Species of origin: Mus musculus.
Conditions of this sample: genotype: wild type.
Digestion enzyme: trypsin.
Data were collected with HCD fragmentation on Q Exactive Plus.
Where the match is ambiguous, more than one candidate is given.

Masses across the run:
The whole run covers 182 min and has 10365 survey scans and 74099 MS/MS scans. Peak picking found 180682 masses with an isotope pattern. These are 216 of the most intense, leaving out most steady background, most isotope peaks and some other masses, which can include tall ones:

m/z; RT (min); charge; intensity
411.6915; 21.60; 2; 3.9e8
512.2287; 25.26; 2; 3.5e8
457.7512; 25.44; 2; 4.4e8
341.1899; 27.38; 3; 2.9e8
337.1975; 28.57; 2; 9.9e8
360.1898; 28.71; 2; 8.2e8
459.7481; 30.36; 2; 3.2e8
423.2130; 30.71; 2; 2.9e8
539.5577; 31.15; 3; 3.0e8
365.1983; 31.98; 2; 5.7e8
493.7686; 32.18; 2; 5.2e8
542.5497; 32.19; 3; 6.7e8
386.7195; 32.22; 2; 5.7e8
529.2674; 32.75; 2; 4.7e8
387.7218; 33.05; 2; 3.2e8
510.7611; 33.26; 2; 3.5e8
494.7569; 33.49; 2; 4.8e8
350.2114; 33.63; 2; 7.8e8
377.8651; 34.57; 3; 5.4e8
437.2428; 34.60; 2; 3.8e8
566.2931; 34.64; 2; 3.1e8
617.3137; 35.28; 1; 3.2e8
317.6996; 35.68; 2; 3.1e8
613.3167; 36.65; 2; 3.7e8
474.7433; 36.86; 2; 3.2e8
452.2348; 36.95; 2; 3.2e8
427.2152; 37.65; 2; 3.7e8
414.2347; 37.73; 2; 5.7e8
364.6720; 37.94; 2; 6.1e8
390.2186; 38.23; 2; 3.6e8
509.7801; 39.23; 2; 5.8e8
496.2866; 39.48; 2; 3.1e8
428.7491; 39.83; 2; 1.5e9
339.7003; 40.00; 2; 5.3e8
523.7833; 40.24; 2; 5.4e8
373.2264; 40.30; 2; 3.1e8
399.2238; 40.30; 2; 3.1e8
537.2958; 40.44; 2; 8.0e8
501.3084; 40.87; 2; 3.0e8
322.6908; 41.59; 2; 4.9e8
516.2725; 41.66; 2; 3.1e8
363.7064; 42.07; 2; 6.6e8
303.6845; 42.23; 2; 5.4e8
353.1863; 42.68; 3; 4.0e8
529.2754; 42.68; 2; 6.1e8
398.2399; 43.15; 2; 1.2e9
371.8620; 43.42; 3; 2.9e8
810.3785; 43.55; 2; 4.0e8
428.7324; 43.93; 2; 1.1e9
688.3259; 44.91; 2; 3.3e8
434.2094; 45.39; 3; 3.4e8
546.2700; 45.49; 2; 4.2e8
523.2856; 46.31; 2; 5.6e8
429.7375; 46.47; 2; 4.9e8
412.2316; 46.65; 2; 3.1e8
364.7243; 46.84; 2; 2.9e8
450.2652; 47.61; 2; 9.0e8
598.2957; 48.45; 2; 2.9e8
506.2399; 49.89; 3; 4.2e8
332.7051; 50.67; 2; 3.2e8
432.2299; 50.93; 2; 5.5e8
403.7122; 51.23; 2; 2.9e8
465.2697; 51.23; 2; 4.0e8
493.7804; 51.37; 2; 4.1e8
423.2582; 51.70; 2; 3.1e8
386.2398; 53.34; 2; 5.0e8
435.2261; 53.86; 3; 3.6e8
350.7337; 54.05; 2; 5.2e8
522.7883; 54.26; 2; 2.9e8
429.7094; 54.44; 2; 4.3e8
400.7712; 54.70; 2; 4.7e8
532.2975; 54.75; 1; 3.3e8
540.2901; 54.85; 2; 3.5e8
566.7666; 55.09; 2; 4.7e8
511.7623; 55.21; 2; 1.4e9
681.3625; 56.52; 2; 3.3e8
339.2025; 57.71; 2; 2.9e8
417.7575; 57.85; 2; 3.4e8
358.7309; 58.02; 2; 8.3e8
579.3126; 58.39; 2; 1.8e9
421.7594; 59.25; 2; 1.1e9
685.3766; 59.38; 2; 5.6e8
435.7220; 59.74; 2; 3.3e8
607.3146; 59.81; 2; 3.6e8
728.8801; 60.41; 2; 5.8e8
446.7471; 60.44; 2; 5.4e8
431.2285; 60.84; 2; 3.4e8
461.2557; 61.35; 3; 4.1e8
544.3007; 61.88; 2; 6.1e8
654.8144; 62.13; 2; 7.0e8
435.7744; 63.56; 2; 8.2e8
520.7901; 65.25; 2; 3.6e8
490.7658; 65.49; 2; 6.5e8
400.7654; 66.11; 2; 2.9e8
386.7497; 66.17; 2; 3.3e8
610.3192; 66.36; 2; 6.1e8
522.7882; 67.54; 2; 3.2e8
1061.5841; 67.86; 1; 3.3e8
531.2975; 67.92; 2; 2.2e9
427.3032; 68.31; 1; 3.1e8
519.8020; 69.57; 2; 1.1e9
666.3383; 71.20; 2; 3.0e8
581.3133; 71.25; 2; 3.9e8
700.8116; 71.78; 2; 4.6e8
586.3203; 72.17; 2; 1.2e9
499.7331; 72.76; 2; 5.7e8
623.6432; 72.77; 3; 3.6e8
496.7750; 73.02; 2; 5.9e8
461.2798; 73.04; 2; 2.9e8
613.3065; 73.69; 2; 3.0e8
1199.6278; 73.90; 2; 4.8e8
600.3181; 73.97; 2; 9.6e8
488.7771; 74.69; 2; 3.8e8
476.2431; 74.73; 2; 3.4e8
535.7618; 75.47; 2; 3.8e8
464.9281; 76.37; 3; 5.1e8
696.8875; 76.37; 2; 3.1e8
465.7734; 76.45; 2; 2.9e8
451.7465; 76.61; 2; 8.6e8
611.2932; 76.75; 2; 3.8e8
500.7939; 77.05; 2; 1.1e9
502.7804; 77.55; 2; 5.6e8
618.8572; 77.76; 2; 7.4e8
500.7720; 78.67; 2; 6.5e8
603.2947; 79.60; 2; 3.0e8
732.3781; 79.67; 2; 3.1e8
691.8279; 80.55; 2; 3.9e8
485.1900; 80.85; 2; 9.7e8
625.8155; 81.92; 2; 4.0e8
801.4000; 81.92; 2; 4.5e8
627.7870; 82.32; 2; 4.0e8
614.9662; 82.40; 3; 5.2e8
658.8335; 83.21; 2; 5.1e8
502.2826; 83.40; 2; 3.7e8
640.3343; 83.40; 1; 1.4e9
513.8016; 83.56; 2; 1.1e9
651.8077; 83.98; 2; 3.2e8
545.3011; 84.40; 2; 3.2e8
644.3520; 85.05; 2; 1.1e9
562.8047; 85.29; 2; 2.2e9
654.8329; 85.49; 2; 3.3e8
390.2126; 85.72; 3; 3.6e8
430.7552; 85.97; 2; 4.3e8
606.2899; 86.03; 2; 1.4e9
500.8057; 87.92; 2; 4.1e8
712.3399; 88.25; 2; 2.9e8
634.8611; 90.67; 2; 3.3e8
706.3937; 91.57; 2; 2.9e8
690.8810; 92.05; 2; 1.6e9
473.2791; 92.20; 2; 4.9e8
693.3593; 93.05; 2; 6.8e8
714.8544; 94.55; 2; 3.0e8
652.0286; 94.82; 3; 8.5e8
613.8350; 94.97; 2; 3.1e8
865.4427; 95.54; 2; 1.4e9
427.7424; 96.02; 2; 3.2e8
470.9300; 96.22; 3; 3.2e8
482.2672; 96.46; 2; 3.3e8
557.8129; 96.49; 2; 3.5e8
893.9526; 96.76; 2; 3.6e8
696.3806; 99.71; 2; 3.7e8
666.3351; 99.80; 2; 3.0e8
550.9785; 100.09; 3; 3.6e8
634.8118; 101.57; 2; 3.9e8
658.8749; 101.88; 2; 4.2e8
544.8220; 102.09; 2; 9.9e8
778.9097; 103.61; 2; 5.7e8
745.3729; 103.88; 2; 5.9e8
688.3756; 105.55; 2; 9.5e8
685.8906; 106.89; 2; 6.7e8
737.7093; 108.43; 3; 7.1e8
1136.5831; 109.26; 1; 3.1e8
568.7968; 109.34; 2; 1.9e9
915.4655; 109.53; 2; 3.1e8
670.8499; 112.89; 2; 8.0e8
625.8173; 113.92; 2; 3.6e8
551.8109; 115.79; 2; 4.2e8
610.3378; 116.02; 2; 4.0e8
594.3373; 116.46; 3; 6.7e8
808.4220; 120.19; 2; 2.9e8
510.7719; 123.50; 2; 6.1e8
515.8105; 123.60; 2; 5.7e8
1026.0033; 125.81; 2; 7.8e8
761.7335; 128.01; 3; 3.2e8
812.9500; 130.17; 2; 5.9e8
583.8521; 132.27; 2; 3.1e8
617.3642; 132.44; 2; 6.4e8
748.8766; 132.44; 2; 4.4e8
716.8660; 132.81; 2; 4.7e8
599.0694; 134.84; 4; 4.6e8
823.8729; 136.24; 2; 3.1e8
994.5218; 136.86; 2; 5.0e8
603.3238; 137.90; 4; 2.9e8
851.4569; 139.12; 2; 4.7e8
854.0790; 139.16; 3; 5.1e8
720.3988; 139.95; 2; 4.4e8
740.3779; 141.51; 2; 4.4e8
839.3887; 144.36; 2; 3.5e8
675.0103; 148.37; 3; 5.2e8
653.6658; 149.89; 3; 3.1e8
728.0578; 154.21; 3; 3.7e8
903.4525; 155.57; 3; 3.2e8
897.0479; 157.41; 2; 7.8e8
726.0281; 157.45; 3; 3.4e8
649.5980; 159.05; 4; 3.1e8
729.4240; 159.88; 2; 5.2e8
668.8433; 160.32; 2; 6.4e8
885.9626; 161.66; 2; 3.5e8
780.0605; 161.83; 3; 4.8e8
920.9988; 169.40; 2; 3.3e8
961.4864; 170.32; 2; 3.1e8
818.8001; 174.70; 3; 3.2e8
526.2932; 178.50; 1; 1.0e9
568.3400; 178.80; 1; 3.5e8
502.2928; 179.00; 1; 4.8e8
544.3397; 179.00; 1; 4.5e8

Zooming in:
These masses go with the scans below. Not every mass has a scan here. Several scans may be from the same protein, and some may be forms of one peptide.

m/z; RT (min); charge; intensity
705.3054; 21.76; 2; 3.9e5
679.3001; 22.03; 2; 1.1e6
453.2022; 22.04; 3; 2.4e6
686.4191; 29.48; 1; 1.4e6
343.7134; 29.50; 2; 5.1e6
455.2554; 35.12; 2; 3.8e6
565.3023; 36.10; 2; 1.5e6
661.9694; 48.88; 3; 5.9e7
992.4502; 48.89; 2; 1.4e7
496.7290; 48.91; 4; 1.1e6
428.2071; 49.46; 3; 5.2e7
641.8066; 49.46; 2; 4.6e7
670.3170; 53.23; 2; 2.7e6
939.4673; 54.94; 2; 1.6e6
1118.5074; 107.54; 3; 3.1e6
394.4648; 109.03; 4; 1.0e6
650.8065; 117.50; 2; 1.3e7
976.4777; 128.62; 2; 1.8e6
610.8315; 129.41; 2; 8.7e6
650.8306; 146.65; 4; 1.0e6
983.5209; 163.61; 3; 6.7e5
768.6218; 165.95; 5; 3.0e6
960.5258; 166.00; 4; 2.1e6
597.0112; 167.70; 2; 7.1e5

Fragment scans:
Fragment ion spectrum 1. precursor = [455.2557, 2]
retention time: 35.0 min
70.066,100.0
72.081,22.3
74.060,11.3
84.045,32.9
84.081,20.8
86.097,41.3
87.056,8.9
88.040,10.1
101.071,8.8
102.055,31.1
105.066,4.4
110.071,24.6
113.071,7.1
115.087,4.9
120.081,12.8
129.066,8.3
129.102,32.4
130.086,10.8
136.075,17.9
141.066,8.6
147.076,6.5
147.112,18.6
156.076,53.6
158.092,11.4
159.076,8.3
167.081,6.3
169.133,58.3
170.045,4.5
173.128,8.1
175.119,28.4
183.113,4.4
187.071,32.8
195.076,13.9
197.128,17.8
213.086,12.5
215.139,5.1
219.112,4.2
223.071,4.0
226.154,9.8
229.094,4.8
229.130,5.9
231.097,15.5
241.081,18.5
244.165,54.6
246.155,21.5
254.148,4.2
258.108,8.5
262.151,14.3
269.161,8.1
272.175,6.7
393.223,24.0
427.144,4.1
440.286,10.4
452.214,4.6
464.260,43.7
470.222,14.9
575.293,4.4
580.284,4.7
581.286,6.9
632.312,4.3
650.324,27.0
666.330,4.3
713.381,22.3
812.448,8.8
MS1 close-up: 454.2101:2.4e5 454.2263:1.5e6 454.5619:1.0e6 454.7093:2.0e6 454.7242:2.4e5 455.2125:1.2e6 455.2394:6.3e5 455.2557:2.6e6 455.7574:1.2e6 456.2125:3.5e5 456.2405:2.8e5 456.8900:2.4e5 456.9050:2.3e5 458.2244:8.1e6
Ions assigned: 147.112: y1 +K, 244.165: y2 +P, 440.286: y4 +PV, 713.381: y7 +GSE, 812.448: y8 +V, 197.128: b2 +PV, 254.148: b3 +G, 470.222: b5 +SE, 129.102: y1-18, 130.086: y1-17, 452.214: b5-18, 169.133: a2, 226.154: a3, 70.066: imm(P), 72.081: imm(V), 84.045: imm(E-18), 84.081: imm(K-17), 102.055: imm(E)
Matches: {"PVGSEPVPK": "99%"}

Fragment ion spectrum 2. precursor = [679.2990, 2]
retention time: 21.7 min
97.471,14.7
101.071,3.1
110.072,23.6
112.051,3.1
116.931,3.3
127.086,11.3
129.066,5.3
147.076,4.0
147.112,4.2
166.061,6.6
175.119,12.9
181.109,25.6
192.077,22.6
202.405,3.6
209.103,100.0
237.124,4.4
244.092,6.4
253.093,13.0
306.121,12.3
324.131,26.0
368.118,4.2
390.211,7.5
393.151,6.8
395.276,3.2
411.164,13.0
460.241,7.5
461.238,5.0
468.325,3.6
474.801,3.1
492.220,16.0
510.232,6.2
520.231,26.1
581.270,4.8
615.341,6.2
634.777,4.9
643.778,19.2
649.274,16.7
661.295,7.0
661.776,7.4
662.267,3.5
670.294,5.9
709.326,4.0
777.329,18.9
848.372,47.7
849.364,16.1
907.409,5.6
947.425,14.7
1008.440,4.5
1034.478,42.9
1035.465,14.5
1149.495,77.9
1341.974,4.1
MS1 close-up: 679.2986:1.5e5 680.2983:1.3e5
Ions assigned: 175.119: y1 +R, 520.231: y4 +GQC[+57.0215], 649.274: y5 +E, 777.329: y6 +Q, 848.372: y7 +A, 947.425: y8 +V, 1034.478: y9 +S, 1149.495: y10 +D, 643.778: y11^2 +H, 209.103: b2 +AH, 324.131: b3 +D, 411.164: b4 +S, 510.232: b5 +V, 581.270: b6 +A, 709.326: b7 +Q, 634.777: y11-18^2, 306.121: b3-18, 393.151: b4-18, 492.220: b5-18, 181.109: a2, 670.294: precursor-18^2, 253.093: internal-HD, 101.071: imm(Q), 110.072: imm(H)
Matches: {"AHDSVAQEGQC[+57.0215]R": "99%"}

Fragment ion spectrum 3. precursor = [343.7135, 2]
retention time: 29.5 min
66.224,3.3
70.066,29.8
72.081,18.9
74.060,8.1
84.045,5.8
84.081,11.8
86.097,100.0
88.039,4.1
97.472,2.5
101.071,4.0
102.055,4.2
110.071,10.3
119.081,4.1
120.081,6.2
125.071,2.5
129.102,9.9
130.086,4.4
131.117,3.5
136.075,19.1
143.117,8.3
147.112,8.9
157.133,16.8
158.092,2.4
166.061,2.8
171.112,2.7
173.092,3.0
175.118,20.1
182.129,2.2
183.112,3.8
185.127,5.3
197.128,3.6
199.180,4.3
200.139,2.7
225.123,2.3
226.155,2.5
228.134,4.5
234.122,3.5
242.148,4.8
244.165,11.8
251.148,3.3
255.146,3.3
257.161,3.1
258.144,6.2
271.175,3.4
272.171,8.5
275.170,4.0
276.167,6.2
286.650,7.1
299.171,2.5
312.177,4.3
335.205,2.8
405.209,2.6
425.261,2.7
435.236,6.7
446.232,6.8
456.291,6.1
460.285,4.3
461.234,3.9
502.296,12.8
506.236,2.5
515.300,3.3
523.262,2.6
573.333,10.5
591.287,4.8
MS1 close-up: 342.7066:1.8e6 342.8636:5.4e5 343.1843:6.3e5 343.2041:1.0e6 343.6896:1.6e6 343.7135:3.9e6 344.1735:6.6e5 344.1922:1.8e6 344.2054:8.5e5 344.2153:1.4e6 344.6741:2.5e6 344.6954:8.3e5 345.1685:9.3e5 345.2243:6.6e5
Ions assigned: 147.112: y1 +K, 275.170: y2 +Q, 502.296: y5 +GGL, 573.333: y6 +A, 185.127: b2 +LA, 242.148: b3 +G, 299.171: b4 +G, 129.102: y1-18, 130.086: y1-17, 257.161: y2-18, 258.144: y2-17, 157.133: a2, 271.175: a4, 228.134: internal-GGL, 84.045: imm(Q-17), 84.081: imm(K-17), 86.097: imm(L/I), 101.071: imm(Q)
Matches: {"LAGGLQK": "99%"}

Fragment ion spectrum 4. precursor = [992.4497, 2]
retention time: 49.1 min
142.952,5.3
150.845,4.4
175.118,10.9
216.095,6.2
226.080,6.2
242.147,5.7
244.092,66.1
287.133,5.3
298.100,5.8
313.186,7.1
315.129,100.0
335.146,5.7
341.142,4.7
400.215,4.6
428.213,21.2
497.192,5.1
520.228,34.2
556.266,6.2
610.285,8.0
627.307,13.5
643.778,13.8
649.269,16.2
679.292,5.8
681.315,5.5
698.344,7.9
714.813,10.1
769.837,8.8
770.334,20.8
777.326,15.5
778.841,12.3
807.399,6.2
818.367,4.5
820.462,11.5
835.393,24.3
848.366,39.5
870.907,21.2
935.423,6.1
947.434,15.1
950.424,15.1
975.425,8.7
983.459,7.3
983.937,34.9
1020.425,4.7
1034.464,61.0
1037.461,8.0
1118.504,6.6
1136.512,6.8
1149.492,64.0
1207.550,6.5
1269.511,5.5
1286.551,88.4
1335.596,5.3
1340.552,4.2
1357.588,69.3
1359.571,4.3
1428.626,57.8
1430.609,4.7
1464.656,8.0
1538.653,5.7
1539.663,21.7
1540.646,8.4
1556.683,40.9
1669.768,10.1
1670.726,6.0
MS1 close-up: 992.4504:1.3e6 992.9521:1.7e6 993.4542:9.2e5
Compared with scan 2, the neutral mass is about 626.30 Da heavier. The peaks in common include that scan's y4, y5, y6, y7, y8, y9, y10 and y11^2. Shifted by that mass: scan 2's b3 to 950.424 (b9 here), b4 to 1037.461 (b10 here).
Ions assigned: 175.118: y1 +R, 335.146: y2 +C[+57.0215], 520.228: y4 +GQ, 649.269: y5 +E, 777.326: y6 +Q, 848.366: y7 +A, 947.434: y8 +V, 1034.464: y9 +S, 1149.492: y10 +D, 1286.551: y11 +H, 643.778: y11^2, 1357.588: y12 +A, 679.292: y12^2, 1428.626: y13 +A, 714.813: y13^2, 1556.683: y14 +Q, 778.841: y14^2, 1669.768: y15 +I, 870.907: y16^2 +A, 935.423: y17^2 +E, 244.092: b2 +NE, 315.129: b3 +A, 428.213: b4 +I, 556.266: b5 +Q, 627.307: b6 +A, 698.344: b7 +A, 950.424: b9 +HD, 1037.461: b10 +S, 1464.656: b14, 1269.511: y11-17, 1340.552: y12-17, 1539.663: y14-17, 769.837: y14-18^2, 770.334: y14-17^2, 226.080: b2-18, 298.100: b3-17, 610.285: b6-17, 681.315: b7-17, 1020.425: b10-17, 216.095: a2, 287.133: a3, 400.215: a4, 983.937: precursor-17^2, 242.147: internal-IQ, 313.186: internal-AIQ
Matches: {"NEAIQAAHDSVAQEGQC[+57.0215]R": "99%"}

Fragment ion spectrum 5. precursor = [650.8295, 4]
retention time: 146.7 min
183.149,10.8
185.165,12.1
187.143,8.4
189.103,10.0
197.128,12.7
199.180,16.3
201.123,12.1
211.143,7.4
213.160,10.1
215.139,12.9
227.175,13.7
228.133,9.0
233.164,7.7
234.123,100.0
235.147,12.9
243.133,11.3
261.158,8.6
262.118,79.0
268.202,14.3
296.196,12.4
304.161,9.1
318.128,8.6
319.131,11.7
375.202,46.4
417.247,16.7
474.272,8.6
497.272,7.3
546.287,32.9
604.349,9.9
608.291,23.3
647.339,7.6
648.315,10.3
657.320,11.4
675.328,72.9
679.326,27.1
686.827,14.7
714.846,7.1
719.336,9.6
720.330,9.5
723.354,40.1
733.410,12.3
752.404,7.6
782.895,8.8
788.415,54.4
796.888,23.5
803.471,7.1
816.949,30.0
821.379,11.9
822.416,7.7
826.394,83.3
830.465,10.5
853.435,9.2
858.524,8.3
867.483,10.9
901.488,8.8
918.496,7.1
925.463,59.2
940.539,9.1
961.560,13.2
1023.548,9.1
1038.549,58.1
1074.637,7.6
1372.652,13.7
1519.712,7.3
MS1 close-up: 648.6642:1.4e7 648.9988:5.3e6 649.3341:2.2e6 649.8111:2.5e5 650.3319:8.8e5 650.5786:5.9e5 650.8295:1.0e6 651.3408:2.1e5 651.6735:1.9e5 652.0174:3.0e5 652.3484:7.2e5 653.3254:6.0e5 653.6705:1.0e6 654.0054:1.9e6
Ions assigned: none made
Matches: no peptide assigned

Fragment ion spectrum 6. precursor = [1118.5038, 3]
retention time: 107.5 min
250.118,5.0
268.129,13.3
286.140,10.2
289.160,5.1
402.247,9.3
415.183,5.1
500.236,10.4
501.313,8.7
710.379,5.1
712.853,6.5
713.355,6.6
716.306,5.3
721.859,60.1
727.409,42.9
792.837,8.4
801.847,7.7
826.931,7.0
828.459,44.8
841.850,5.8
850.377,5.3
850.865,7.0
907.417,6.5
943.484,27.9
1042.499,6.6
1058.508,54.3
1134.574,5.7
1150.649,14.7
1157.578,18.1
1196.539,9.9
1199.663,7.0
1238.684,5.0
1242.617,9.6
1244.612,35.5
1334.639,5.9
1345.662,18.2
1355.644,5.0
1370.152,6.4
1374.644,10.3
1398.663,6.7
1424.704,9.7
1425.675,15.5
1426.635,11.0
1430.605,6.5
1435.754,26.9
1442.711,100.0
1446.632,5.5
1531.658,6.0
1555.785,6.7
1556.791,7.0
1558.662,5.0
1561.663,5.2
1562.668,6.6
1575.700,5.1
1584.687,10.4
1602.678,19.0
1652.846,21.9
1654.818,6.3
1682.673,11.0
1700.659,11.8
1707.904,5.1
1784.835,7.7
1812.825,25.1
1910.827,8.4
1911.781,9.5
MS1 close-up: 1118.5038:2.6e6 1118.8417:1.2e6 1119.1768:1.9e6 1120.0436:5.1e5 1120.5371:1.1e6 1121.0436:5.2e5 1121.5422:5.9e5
Ions assigned: none made
Matches: unidentified

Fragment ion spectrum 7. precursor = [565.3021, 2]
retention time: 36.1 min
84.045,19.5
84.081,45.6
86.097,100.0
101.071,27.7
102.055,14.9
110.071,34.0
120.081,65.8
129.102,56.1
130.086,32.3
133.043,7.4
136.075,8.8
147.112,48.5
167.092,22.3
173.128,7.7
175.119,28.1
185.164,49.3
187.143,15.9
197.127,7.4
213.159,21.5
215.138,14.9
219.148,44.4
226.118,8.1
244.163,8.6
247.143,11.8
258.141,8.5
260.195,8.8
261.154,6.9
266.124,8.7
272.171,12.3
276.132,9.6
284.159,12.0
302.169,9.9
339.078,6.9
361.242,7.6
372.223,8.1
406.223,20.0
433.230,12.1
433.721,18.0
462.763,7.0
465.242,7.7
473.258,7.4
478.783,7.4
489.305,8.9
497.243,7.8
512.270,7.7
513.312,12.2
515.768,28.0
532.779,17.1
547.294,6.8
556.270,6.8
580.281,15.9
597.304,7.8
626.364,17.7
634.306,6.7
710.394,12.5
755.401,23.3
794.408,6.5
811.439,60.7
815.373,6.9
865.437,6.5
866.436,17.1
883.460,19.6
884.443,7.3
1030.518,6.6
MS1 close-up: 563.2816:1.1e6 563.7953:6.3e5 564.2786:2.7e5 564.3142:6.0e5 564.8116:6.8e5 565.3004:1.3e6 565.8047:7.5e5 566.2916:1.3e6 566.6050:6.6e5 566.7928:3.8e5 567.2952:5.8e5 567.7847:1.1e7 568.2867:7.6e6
Ions assigned: 147.112: y1 +K, 260.195: y2 +L, 361.242: y3 +T, 489.305: y4 +Q, 626.364: y5 +H, 755.401: y6 +E, 883.460: y7 +Q, 1030.518: y8 +F, 515.768: y8^2, 247.143: b2 +VF, 129.102: y1-18, 130.086: y1-17, 865.437: y7-18, 866.436: y7-17, 433.230: y7-18^2, 433.721: y7-17^2, 219.148: a2, 187.143: internal-TL-28, 197.127: internal-TL-18, 215.138: internal-TL, 266.124: internal-HQ, 276.132: internal-FQ, 84.045: imm(E-18), 84.081: imm(K-17), 86.097: imm(L/I), 101.071: imm(Q), 102.055: imm(E), 110.071: imm(H), 120.081: imm(F)
Matches: {"VFQEHQTLK": "99%"}

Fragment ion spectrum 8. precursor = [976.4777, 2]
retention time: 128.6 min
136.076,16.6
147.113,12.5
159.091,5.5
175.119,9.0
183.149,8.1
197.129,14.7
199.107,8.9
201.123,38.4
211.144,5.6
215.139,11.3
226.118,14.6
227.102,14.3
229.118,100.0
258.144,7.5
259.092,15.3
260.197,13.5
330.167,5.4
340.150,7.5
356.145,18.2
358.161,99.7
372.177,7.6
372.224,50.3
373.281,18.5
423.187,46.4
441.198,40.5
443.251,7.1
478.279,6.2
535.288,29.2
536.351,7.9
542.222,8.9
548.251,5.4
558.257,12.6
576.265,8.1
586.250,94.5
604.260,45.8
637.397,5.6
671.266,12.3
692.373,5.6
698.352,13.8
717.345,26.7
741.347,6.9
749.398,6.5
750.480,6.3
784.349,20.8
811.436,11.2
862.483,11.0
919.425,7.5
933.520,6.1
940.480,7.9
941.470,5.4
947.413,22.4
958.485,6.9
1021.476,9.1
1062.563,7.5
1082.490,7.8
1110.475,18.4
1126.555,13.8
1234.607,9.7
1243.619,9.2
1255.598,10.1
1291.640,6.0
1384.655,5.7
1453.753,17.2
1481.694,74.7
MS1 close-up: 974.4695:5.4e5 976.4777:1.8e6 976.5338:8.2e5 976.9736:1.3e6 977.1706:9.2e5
Ions assigned: 147.113: y1 +K, 372.224: y3 +PQ, 535.288: y4 +Y, 698.352: y5 +Y, 811.436: y6 +L, 940.480: y7 +E, 1126.555: y8 +W, 1255.598: y9 +E, 1481.694: y11 +PE, 741.347: y11^2, 229.118: b2 +VE, 358.161: b3 +E, 258.144: y2-17, 340.150: b3-18, 201.123: a2, 330.167: a3, 183.149: internal-IP-28, 199.107: internal-PE-28, 211.144: internal-IP, 226.118: internal-PQ, 227.102: internal-PE, 259.092: internal-EE, 356.145: internal-PEE, 372.177: internal-EEI, 542.222: internal-PEEW, 558.257: internal-EWEL, 671.266: internal-PEEWE, 784.349: internal-PEEWEL, 136.076: imm(Y), 159.091: imm(W)
Matches: {"VEEIPEEWELYYPQK": "90%"}

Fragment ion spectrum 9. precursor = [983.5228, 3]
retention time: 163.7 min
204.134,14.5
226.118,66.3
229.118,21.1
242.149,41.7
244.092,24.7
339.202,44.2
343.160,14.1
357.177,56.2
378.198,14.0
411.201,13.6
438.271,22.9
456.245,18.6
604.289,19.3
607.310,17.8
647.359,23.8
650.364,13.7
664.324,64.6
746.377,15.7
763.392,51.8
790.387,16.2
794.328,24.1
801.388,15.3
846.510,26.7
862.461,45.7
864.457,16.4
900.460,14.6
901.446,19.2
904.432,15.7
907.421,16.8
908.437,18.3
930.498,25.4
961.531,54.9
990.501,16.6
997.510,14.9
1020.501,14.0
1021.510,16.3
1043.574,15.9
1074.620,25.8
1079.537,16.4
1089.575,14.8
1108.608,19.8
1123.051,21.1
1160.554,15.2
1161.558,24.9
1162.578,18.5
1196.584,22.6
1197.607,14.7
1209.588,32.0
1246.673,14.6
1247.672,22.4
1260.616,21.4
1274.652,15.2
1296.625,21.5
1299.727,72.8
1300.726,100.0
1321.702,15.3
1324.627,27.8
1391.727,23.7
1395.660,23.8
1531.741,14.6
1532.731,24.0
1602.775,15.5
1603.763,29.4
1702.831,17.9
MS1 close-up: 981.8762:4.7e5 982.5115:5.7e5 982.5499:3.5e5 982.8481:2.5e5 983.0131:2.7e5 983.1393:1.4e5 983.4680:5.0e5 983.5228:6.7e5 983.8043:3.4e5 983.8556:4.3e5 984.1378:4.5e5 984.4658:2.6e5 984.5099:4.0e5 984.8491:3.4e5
Ions assigned: 204.134: y2 +GK, 378.198: y4 +SS, 607.310: y6 +TQ, 664.324: y7 +G, 763.392: y8 +V, 862.461: y9 +V, 961.531: y10 +V, 1074.620: y11 +I, 1299.727: y13 +PQ, 650.364: y13^2, 242.149: b2 +LQ, 357.177: b3 +D, 456.245: b4 +V, 339.202: internal-QLP, 343.160: internal-QDV, 438.271: internal-PQIV, 1300.726: y13 iso1
Matches: {"LQDVFNTVGADIIQLPQIVVVGTQSSGK with a sodium ion in place of a proton (+21.982 Da); the site is not settled": "40%", "none of these": "60%"}

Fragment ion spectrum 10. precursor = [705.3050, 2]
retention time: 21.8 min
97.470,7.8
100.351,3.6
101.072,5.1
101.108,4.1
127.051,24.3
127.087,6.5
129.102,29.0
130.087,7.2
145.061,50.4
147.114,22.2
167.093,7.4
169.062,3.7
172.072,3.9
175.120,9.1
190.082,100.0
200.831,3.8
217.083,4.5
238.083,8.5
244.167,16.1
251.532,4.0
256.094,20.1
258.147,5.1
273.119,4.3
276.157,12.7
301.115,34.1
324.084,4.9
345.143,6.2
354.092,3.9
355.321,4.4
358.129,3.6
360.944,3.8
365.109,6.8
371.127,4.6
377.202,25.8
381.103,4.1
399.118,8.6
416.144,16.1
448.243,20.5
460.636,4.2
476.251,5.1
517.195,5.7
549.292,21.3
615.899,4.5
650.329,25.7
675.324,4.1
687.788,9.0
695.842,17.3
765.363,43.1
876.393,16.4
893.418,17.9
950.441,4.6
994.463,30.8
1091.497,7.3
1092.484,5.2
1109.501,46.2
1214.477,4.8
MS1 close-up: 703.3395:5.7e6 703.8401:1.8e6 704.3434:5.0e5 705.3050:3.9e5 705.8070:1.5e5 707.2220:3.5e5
Ions assigned: 147.114: y1 +K, 276.157: y2 +E, 377.202: y3 +T, 448.243: y4 +A, 549.292: y5 +T, 650.329: y6 +T, 765.363: y7 +D, 893.418: y8 +Q, 994.463: y9 +T, 1109.501: y10 +D, 301.115: b3 +GDQ, 416.144: b4 +D, 517.195: b5 +T, 129.102: y1-18, 130.087: y1-17, 258.147: y2-18, 876.393: y8-17, 1091.497: y10-18, 1092.484: y10-17, 399.118: b4-17, 145.061: a2, 273.119: a3, 217.083: internal-DT, 345.143: internal-QDT, 101.072: imm(Q), 101.108: imm(K)
Matches: {"GDQDTQDTTATEK": "99%"}

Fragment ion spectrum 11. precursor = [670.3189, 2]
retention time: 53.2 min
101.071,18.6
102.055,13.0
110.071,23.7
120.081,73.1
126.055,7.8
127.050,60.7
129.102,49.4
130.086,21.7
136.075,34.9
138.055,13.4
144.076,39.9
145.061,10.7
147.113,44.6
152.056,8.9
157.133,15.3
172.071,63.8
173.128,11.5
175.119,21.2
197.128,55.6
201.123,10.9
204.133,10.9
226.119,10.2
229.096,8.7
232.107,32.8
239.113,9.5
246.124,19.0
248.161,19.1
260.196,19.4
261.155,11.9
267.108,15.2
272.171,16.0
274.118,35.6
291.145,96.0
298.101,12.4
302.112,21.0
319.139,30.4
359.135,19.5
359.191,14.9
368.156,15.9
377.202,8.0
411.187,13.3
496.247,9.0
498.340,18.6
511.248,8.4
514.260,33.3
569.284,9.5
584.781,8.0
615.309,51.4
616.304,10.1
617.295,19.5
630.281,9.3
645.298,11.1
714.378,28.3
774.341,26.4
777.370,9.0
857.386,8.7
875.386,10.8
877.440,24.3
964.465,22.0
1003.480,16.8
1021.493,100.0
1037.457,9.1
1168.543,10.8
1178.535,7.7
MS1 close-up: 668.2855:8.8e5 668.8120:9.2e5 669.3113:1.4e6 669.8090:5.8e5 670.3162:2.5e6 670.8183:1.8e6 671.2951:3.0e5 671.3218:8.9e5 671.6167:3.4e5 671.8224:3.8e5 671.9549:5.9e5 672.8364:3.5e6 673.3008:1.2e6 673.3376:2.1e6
Ions assigned: 147.113: y1 +K, 248.161: y2 +T, 377.202: y3 +E, 514.260: y4 +H, 615.309: y5 +T, 714.378: y6 +V, 877.440: y7 +Y, 964.465: y8 +S, 1021.493: y9 +G, 511.248: y9^2, 584.781: y10^2 +F, 172.071: b1 +[+57.0215]-N, 319.139: b2 +F, 129.102: y1-18, 130.086: y1-17, 359.191: y3-18, 496.247: y4-18, 1003.480: y9-18, 302.112: b2-17, 359.135: b3-17, 144.076: a1, 291.145: a2, 127.050: internal-GS-18, 145.061: internal-GS, 173.128: internal-VT-28, 201.123: internal-VT, 239.113: internal-TH, 267.108: internal-HE, 368.156: internal-THE, 102.055: imm(E), 110.071: imm(H), 120.081: imm(F), 136.075: imm(Y)
Matches: {"[+57.0215]-NFGSYVTHETK": "70%", "none of these": "30%"}

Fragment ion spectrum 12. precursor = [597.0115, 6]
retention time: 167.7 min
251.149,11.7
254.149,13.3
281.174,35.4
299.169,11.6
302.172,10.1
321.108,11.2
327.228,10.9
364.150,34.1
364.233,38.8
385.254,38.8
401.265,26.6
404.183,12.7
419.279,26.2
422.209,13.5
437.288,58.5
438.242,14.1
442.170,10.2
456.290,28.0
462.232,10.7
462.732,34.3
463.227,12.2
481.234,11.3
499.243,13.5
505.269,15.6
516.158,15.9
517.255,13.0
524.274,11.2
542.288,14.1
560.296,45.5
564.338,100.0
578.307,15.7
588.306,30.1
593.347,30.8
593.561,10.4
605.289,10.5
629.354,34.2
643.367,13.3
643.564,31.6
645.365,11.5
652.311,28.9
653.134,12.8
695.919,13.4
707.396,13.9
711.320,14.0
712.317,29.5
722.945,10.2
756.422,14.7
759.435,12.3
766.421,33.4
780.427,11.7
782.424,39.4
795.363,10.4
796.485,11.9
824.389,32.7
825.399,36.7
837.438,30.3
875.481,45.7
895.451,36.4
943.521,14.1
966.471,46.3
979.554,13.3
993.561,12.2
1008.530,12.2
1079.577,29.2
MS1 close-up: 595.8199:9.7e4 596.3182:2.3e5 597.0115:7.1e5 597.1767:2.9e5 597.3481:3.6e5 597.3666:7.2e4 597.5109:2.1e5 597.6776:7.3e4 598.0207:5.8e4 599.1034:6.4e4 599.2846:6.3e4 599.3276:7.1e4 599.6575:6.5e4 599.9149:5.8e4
Ions assigned: 385.254: y3 +PLR, 456.290: y4 +A, 593.347: y5 +H, 707.396: y6 +N, 875.481: y8 +PA, 438.242: y8^2, 943.521: y17^2, 629.354: y17^3, 364.233: b3 +LLH, 645.365: b6 +PPS, 782.424: b7 +H, 564.338: b15^3, 524.274: b9-18^2, 299.169: internal-NLA
Matches: {"LLHPPSHWPLIKATVGLIRNLALC[+57.0215]PANHAPLR selected as M+1": "85%", "none of these": "15%"}

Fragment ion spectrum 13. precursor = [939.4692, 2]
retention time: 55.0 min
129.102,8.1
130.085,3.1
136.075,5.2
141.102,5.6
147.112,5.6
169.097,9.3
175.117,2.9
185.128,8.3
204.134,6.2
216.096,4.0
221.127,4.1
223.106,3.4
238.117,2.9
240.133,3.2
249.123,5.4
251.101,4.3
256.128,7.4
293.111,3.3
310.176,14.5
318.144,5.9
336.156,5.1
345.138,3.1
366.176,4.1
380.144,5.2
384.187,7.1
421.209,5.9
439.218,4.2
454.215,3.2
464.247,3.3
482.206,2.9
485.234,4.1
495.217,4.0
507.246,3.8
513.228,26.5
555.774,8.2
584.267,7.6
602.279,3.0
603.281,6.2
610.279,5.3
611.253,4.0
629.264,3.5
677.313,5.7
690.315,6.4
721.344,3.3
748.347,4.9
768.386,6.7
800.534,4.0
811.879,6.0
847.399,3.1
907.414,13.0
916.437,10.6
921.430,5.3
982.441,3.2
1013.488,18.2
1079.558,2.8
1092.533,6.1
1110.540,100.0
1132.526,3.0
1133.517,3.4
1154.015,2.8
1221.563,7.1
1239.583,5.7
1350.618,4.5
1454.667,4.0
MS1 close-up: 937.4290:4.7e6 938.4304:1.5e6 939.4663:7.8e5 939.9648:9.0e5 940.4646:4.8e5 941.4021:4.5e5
Ions assigned: 147.112: y1 +K, 204.134: y2 +G, 677.313: y7, 748.347: y8 +A, 916.437: y10 +PA, 1013.488: y11 +P, 507.246: y11^2, 1110.540: y12 +P, 555.774: y12^2, 1239.583: y13 +E, 1454.667: y15 +SQ, 811.879: y17^2 +PA, 847.399: y18^2 +A, 185.128: b2 +AL, 768.386: b8, 129.102: y1-18, 130.085: y1-17, 1092.533: y12-18, 1221.563: y13-18, 1350.618: y14-17, 141.102: internal-AP-28, 169.097: internal-AP, 216.096: internal-SQ, 238.117: internal-PAS-18, 240.133: internal-APA, 256.128: internal-PAS, 345.138: internal-SQE, 384.187: internal-PASQ, 421.209: internal-EPPP, 513.228: internal-PASQE, 610.279: internal-PASQEP
Matches: {"ALAPASQEPPPAASAEADGK": "99%"}

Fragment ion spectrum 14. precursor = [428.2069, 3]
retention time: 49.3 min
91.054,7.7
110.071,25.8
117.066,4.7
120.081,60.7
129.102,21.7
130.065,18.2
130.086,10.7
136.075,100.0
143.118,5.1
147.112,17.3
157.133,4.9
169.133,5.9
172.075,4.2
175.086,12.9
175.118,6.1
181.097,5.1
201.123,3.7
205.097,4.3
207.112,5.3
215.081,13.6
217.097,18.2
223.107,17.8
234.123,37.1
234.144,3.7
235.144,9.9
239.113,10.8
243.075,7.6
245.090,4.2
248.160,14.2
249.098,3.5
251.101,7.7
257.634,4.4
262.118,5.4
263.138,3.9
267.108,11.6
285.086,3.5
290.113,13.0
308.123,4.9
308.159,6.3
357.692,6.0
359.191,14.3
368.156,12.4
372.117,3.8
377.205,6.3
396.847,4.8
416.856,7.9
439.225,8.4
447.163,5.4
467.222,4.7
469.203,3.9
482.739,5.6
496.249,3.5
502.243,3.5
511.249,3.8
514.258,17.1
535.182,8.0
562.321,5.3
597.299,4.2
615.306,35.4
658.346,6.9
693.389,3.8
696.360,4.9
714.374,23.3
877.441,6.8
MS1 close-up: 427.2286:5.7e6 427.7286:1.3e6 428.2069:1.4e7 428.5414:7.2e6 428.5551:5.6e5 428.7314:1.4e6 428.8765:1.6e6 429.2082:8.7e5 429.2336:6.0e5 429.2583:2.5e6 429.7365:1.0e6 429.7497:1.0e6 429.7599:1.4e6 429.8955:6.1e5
Ions assigned: 147.112: y1 +K, 248.160: y2 +T, 377.205: y3 +E, 514.258: y4 +H, 257.634: y4^2, 615.306: y5 +T, 308.159: y5^2, 714.374: y6 +V, 357.692: y6^2, 877.441: y7 +Y, 439.225: y7^2, 482.739: y8^2 +S, 511.249: y9^2 +G, 262.118: b2 +NF, 129.102: y1-18, 130.086: y1-17, 359.191: y3-18, 496.249: y4-18, 597.299: y5-18, 696.360: y6-18, 502.243: y9-18^2, 245.090: b2-17, 234.123: a2, 201.123: internal-VT, 205.097: internal-FG, 223.107: internal-SY-28, 235.144: internal-YV-28, 239.113: internal-TH, 249.098: internal-HE-18, 251.101: internal-SY, 263.138: internal-YV, 267.108: internal-HE, 290.113: internal-GSY-18, 308.123: internal-GSY, 368.156: internal-THE, 467.222: internal-VTHE, 469.203: internal-THET, 110.071: imm(H), 120.081: imm(F), 136.075: imm(Y)
Matches: {"NFGSYVTHETK": "99%"}

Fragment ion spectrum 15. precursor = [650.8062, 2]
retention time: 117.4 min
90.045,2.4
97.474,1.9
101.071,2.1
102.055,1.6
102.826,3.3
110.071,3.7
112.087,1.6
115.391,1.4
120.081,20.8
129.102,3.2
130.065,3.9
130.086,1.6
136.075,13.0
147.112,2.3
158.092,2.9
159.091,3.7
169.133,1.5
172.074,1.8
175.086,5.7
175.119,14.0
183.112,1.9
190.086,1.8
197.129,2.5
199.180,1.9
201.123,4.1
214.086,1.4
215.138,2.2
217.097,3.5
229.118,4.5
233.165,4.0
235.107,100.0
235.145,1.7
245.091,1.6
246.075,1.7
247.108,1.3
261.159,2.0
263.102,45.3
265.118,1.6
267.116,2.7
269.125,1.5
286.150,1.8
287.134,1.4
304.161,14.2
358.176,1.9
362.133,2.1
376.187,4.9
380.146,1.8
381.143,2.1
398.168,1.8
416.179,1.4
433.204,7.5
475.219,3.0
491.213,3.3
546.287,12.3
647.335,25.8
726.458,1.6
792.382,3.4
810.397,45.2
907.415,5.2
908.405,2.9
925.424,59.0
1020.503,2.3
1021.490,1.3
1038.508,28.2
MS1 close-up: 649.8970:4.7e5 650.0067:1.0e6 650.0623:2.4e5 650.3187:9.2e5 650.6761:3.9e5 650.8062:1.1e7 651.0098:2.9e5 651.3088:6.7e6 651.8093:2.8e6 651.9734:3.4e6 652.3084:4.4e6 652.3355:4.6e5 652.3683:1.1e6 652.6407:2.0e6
Ions assigned: 175.119: y1 +R, 304.161: y2 +E, 433.204: y3 +E, 546.287: y4 +L, 647.335: y5 +T, 810.397: y6 +Y, 925.424: y7 +N[+0.9840], 1038.508: y8 +L, 263.102: b2 +DF, 376.187: b3 +L, 491.213: b4 +N[+0.9840], 158.092: y1-17, 286.150: y2-18, 287.134: y2-17, 416.179: y3-17, 792.382: y6-18, 907.415: y7-18, 908.405: y7-17, 1020.503: y8-18, 1021.490: y8-17, 245.091: b2-18, 358.176: b3-18, 235.107: a2, 197.129: internal-TL-18, 201.123: internal-LN[+0.9840]-28, 215.138: internal-TL, 229.118: internal-LN[+0.9840], 233.165: internal-FL-28, 247.108: internal-YT-18, 261.159: internal-FL, 265.118: internal-YT, 362.133: internal-N[+0.9840]YT-18, 380.146: internal-N[+0.9840]YT, 102.055: imm(E), 112.087: imm(R-17), 120.081: imm(F), 136.075: imm(Y)
Matches: {"DFLN[+0.9840]YTLEER": "99%"}

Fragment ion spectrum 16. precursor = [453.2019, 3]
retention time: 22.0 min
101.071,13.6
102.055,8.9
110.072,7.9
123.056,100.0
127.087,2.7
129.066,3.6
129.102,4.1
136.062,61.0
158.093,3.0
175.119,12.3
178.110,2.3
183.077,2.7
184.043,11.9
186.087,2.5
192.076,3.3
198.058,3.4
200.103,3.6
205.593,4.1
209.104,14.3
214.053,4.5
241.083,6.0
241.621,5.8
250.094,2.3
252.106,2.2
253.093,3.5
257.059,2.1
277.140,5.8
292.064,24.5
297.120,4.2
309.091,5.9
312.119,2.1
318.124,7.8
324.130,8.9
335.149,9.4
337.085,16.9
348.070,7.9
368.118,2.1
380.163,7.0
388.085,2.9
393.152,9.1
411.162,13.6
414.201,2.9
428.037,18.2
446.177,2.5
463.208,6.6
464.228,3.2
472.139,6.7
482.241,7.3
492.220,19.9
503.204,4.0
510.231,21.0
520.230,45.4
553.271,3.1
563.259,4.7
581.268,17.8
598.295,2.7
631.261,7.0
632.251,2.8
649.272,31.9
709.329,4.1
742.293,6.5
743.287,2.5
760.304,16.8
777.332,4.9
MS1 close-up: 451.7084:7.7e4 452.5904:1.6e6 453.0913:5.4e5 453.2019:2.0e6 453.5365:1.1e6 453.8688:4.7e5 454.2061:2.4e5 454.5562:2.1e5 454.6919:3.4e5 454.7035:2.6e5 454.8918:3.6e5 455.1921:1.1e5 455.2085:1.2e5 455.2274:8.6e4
The same neutral mass as scan 2, at another charge and at about the same time. The peaks in common include that scan's b4, b5, b6, b7, y1, y4, y5 and y6.
Ions assigned: 175.119: y1 +R, 335.149: y2 +C[+57.0215], 463.208: y3 +Q, 520.230: y4 +G, 649.272: y5 +E, 777.332: y6 +Q, 209.104: b2 +AH, 324.130: b3 +D, 411.162: b4 +S, 510.231: b5 +V, 581.268: b6 +A, 709.329: b7 +Q, 158.093: y1-17, 318.124: y2-17, 446.177: y3-17, 503.204: y4-17, 252.106: y4-17^2, 631.261: y5-18, 632.251: y5-17, 760.304: y6-17, 380.163: y6-18^2, 393.152: b4-18, 492.220: b5-18, 563.259: b6-18, 553.271: a6, 186.087: internal-GQ, 200.103: internal-AQ, 253.093: internal-HD, 101.071: imm(Q), 102.055: imm(E), 110.072: imm(H)
Matches: {"AHDSVAQEGQC[+57.0215]R": "99%"}

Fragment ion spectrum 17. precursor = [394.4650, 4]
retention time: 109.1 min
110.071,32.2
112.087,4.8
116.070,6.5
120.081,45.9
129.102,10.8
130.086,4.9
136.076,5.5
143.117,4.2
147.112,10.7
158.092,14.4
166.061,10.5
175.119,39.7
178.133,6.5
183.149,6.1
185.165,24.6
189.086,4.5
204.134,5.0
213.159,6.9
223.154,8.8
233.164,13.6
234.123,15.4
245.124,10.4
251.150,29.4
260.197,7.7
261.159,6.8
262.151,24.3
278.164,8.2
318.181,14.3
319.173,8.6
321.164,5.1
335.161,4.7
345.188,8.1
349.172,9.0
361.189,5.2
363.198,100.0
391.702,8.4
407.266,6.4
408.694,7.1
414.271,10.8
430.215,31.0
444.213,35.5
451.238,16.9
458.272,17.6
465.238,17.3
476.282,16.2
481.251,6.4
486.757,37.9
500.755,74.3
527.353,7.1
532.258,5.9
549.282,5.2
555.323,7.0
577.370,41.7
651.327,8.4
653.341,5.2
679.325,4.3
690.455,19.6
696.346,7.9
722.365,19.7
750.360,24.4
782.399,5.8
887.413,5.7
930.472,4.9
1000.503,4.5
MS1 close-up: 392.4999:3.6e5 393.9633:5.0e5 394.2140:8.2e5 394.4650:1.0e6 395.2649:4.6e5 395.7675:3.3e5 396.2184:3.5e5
Ions assigned: none made
Matches: no confident match

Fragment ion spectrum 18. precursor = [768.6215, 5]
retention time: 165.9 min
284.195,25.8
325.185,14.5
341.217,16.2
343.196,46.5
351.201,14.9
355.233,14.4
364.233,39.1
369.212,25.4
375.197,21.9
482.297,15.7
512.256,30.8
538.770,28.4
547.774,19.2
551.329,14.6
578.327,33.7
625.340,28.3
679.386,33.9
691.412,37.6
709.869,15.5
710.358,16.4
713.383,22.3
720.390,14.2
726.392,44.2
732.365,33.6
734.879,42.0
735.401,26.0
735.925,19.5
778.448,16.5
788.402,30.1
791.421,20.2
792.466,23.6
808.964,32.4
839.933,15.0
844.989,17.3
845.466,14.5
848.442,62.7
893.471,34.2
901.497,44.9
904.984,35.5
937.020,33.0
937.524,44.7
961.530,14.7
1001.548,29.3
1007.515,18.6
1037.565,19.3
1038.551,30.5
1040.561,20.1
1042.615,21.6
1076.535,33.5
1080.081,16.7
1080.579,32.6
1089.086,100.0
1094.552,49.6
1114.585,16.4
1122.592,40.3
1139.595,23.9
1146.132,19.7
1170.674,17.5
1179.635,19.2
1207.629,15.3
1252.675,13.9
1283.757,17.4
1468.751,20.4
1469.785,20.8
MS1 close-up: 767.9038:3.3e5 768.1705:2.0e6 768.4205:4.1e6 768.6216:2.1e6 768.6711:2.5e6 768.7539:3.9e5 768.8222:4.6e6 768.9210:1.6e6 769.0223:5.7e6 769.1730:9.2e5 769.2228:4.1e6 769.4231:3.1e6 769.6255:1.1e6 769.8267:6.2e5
Ions assigned: 375.197: y3 +NNK, 512.256: y4 +H, 625.340: y5 +L, 788.402: y6 +Y, 1038.551: y8 +HL, 1139.595: y9 +T, 1252.675: y10 +L, 1468.751: y12 +TN[+0.9840], 734.879: y12^2, 791.421: y13^2 +L, 848.442: y14^2 +N, 904.984: y15^2 +I, 961.530: y16^2 +L, 1040.561: y18^2 +GT, 1089.086: y19^2 +P, 726.392: y19^3, 364.233: b3 +LHI, 578.327: b5 +VD, 691.412: b6 +L, 778.448: b7 +S, 839.933: y14-17^2, 1080.081: y19-18^2, 1080.579: y19-17^2, 1076.535: b10-17, 538.770: b10-17^2, 709.869: b13-17^2, 325.185: internal-LTQ-18, 341.217: internal-LIN, 343.196: internal-LTQ, 355.233: internal-QIL, 369.212: internal-LPGT, 482.297: internal-PGTLI
Matches: {"LHIVDLSNNSLTQILPGTLINLTN[+0.9840]LTHLYLHNNK selected as M+1": "90%"}

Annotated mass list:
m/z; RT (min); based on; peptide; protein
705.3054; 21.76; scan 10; GDQDTQDTTATEK; Ncan
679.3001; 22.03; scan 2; AHDSVAQEGQC[+57.0215]R; Uchl1
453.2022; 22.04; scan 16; AHDSVAQEGQC[+57.0215]R; Uchl1
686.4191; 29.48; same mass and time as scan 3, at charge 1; LAGGLQK; Ctnnb1
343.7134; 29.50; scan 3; LAGGLQK; Ctnnb1
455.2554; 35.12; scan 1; PVGSEPVPK; Slc25a13
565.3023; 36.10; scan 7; VFQEHQTLK; Cttn
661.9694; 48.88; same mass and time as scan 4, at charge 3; NEAIQAAHDSVAQEGQC[+57.0215]R; Uchl1
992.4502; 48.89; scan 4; NEAIQAAHDSVAQEGQC[+57.0215]R; Uchl1
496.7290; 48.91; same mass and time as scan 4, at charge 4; NEAIQAAHDSVAQEGQC[+57.0215]R; Uchl1
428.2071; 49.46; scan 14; NFGSYVTHETK; Dynll2 (or a close relative)
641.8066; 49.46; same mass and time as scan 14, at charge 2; NFGSYVTHETK; Dynll2 (or a close relative)
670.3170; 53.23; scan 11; [+57.0215]-NFGSYVTHETK (uncertain); Dynll2 (or a close relative), if the peptide is right
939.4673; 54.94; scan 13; ALAPASQEPPPAASAEADGK; Dnm1l
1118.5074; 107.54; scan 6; unassigned; -
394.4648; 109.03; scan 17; unassigned; -
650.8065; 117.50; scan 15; DFLN[+0.9840]YTLEER; Slc2a3
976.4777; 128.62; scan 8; VEEIPEEWELYYPQK; Ecsit
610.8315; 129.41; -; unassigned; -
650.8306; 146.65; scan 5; unassigned; -
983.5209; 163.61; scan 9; LQDVFNTVGADIIQLPQIVVVGTQSSGK with a sodium ion in place of a proton (+21.982 Da); the site is not settled (only a guess); Dnm1l, if the peptide is right
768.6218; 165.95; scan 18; LHIVDLSNNSLTQILPGTLINLTN[+0.9840]LTHLYLHNNK selected as M+1; Omg
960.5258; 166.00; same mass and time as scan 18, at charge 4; LHIVDLSNNSLTQILPGTLINLTN[+0.9840]LTHLYLHNNK selected as M+1; Omg
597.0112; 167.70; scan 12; LLHPPSHWPLIKATVGLIRNLALC[+57.0215]PANHAPLR selected as M+1; Ctnnb1

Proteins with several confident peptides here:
- Scans 2, 4 and 16: 2 peptides of Ubiquitin carboxyl-terminal hydrolase isozyme L1 (Uchl1, Q9R0P9). These scans cover residues 136-153 of its 223 residues.
- Scans 3 and 12: 2 peptides of Catenin beta-1 (Ctnnb1, Q02248). These scans cover residues 275-281 and 497-528 of its 781 residues.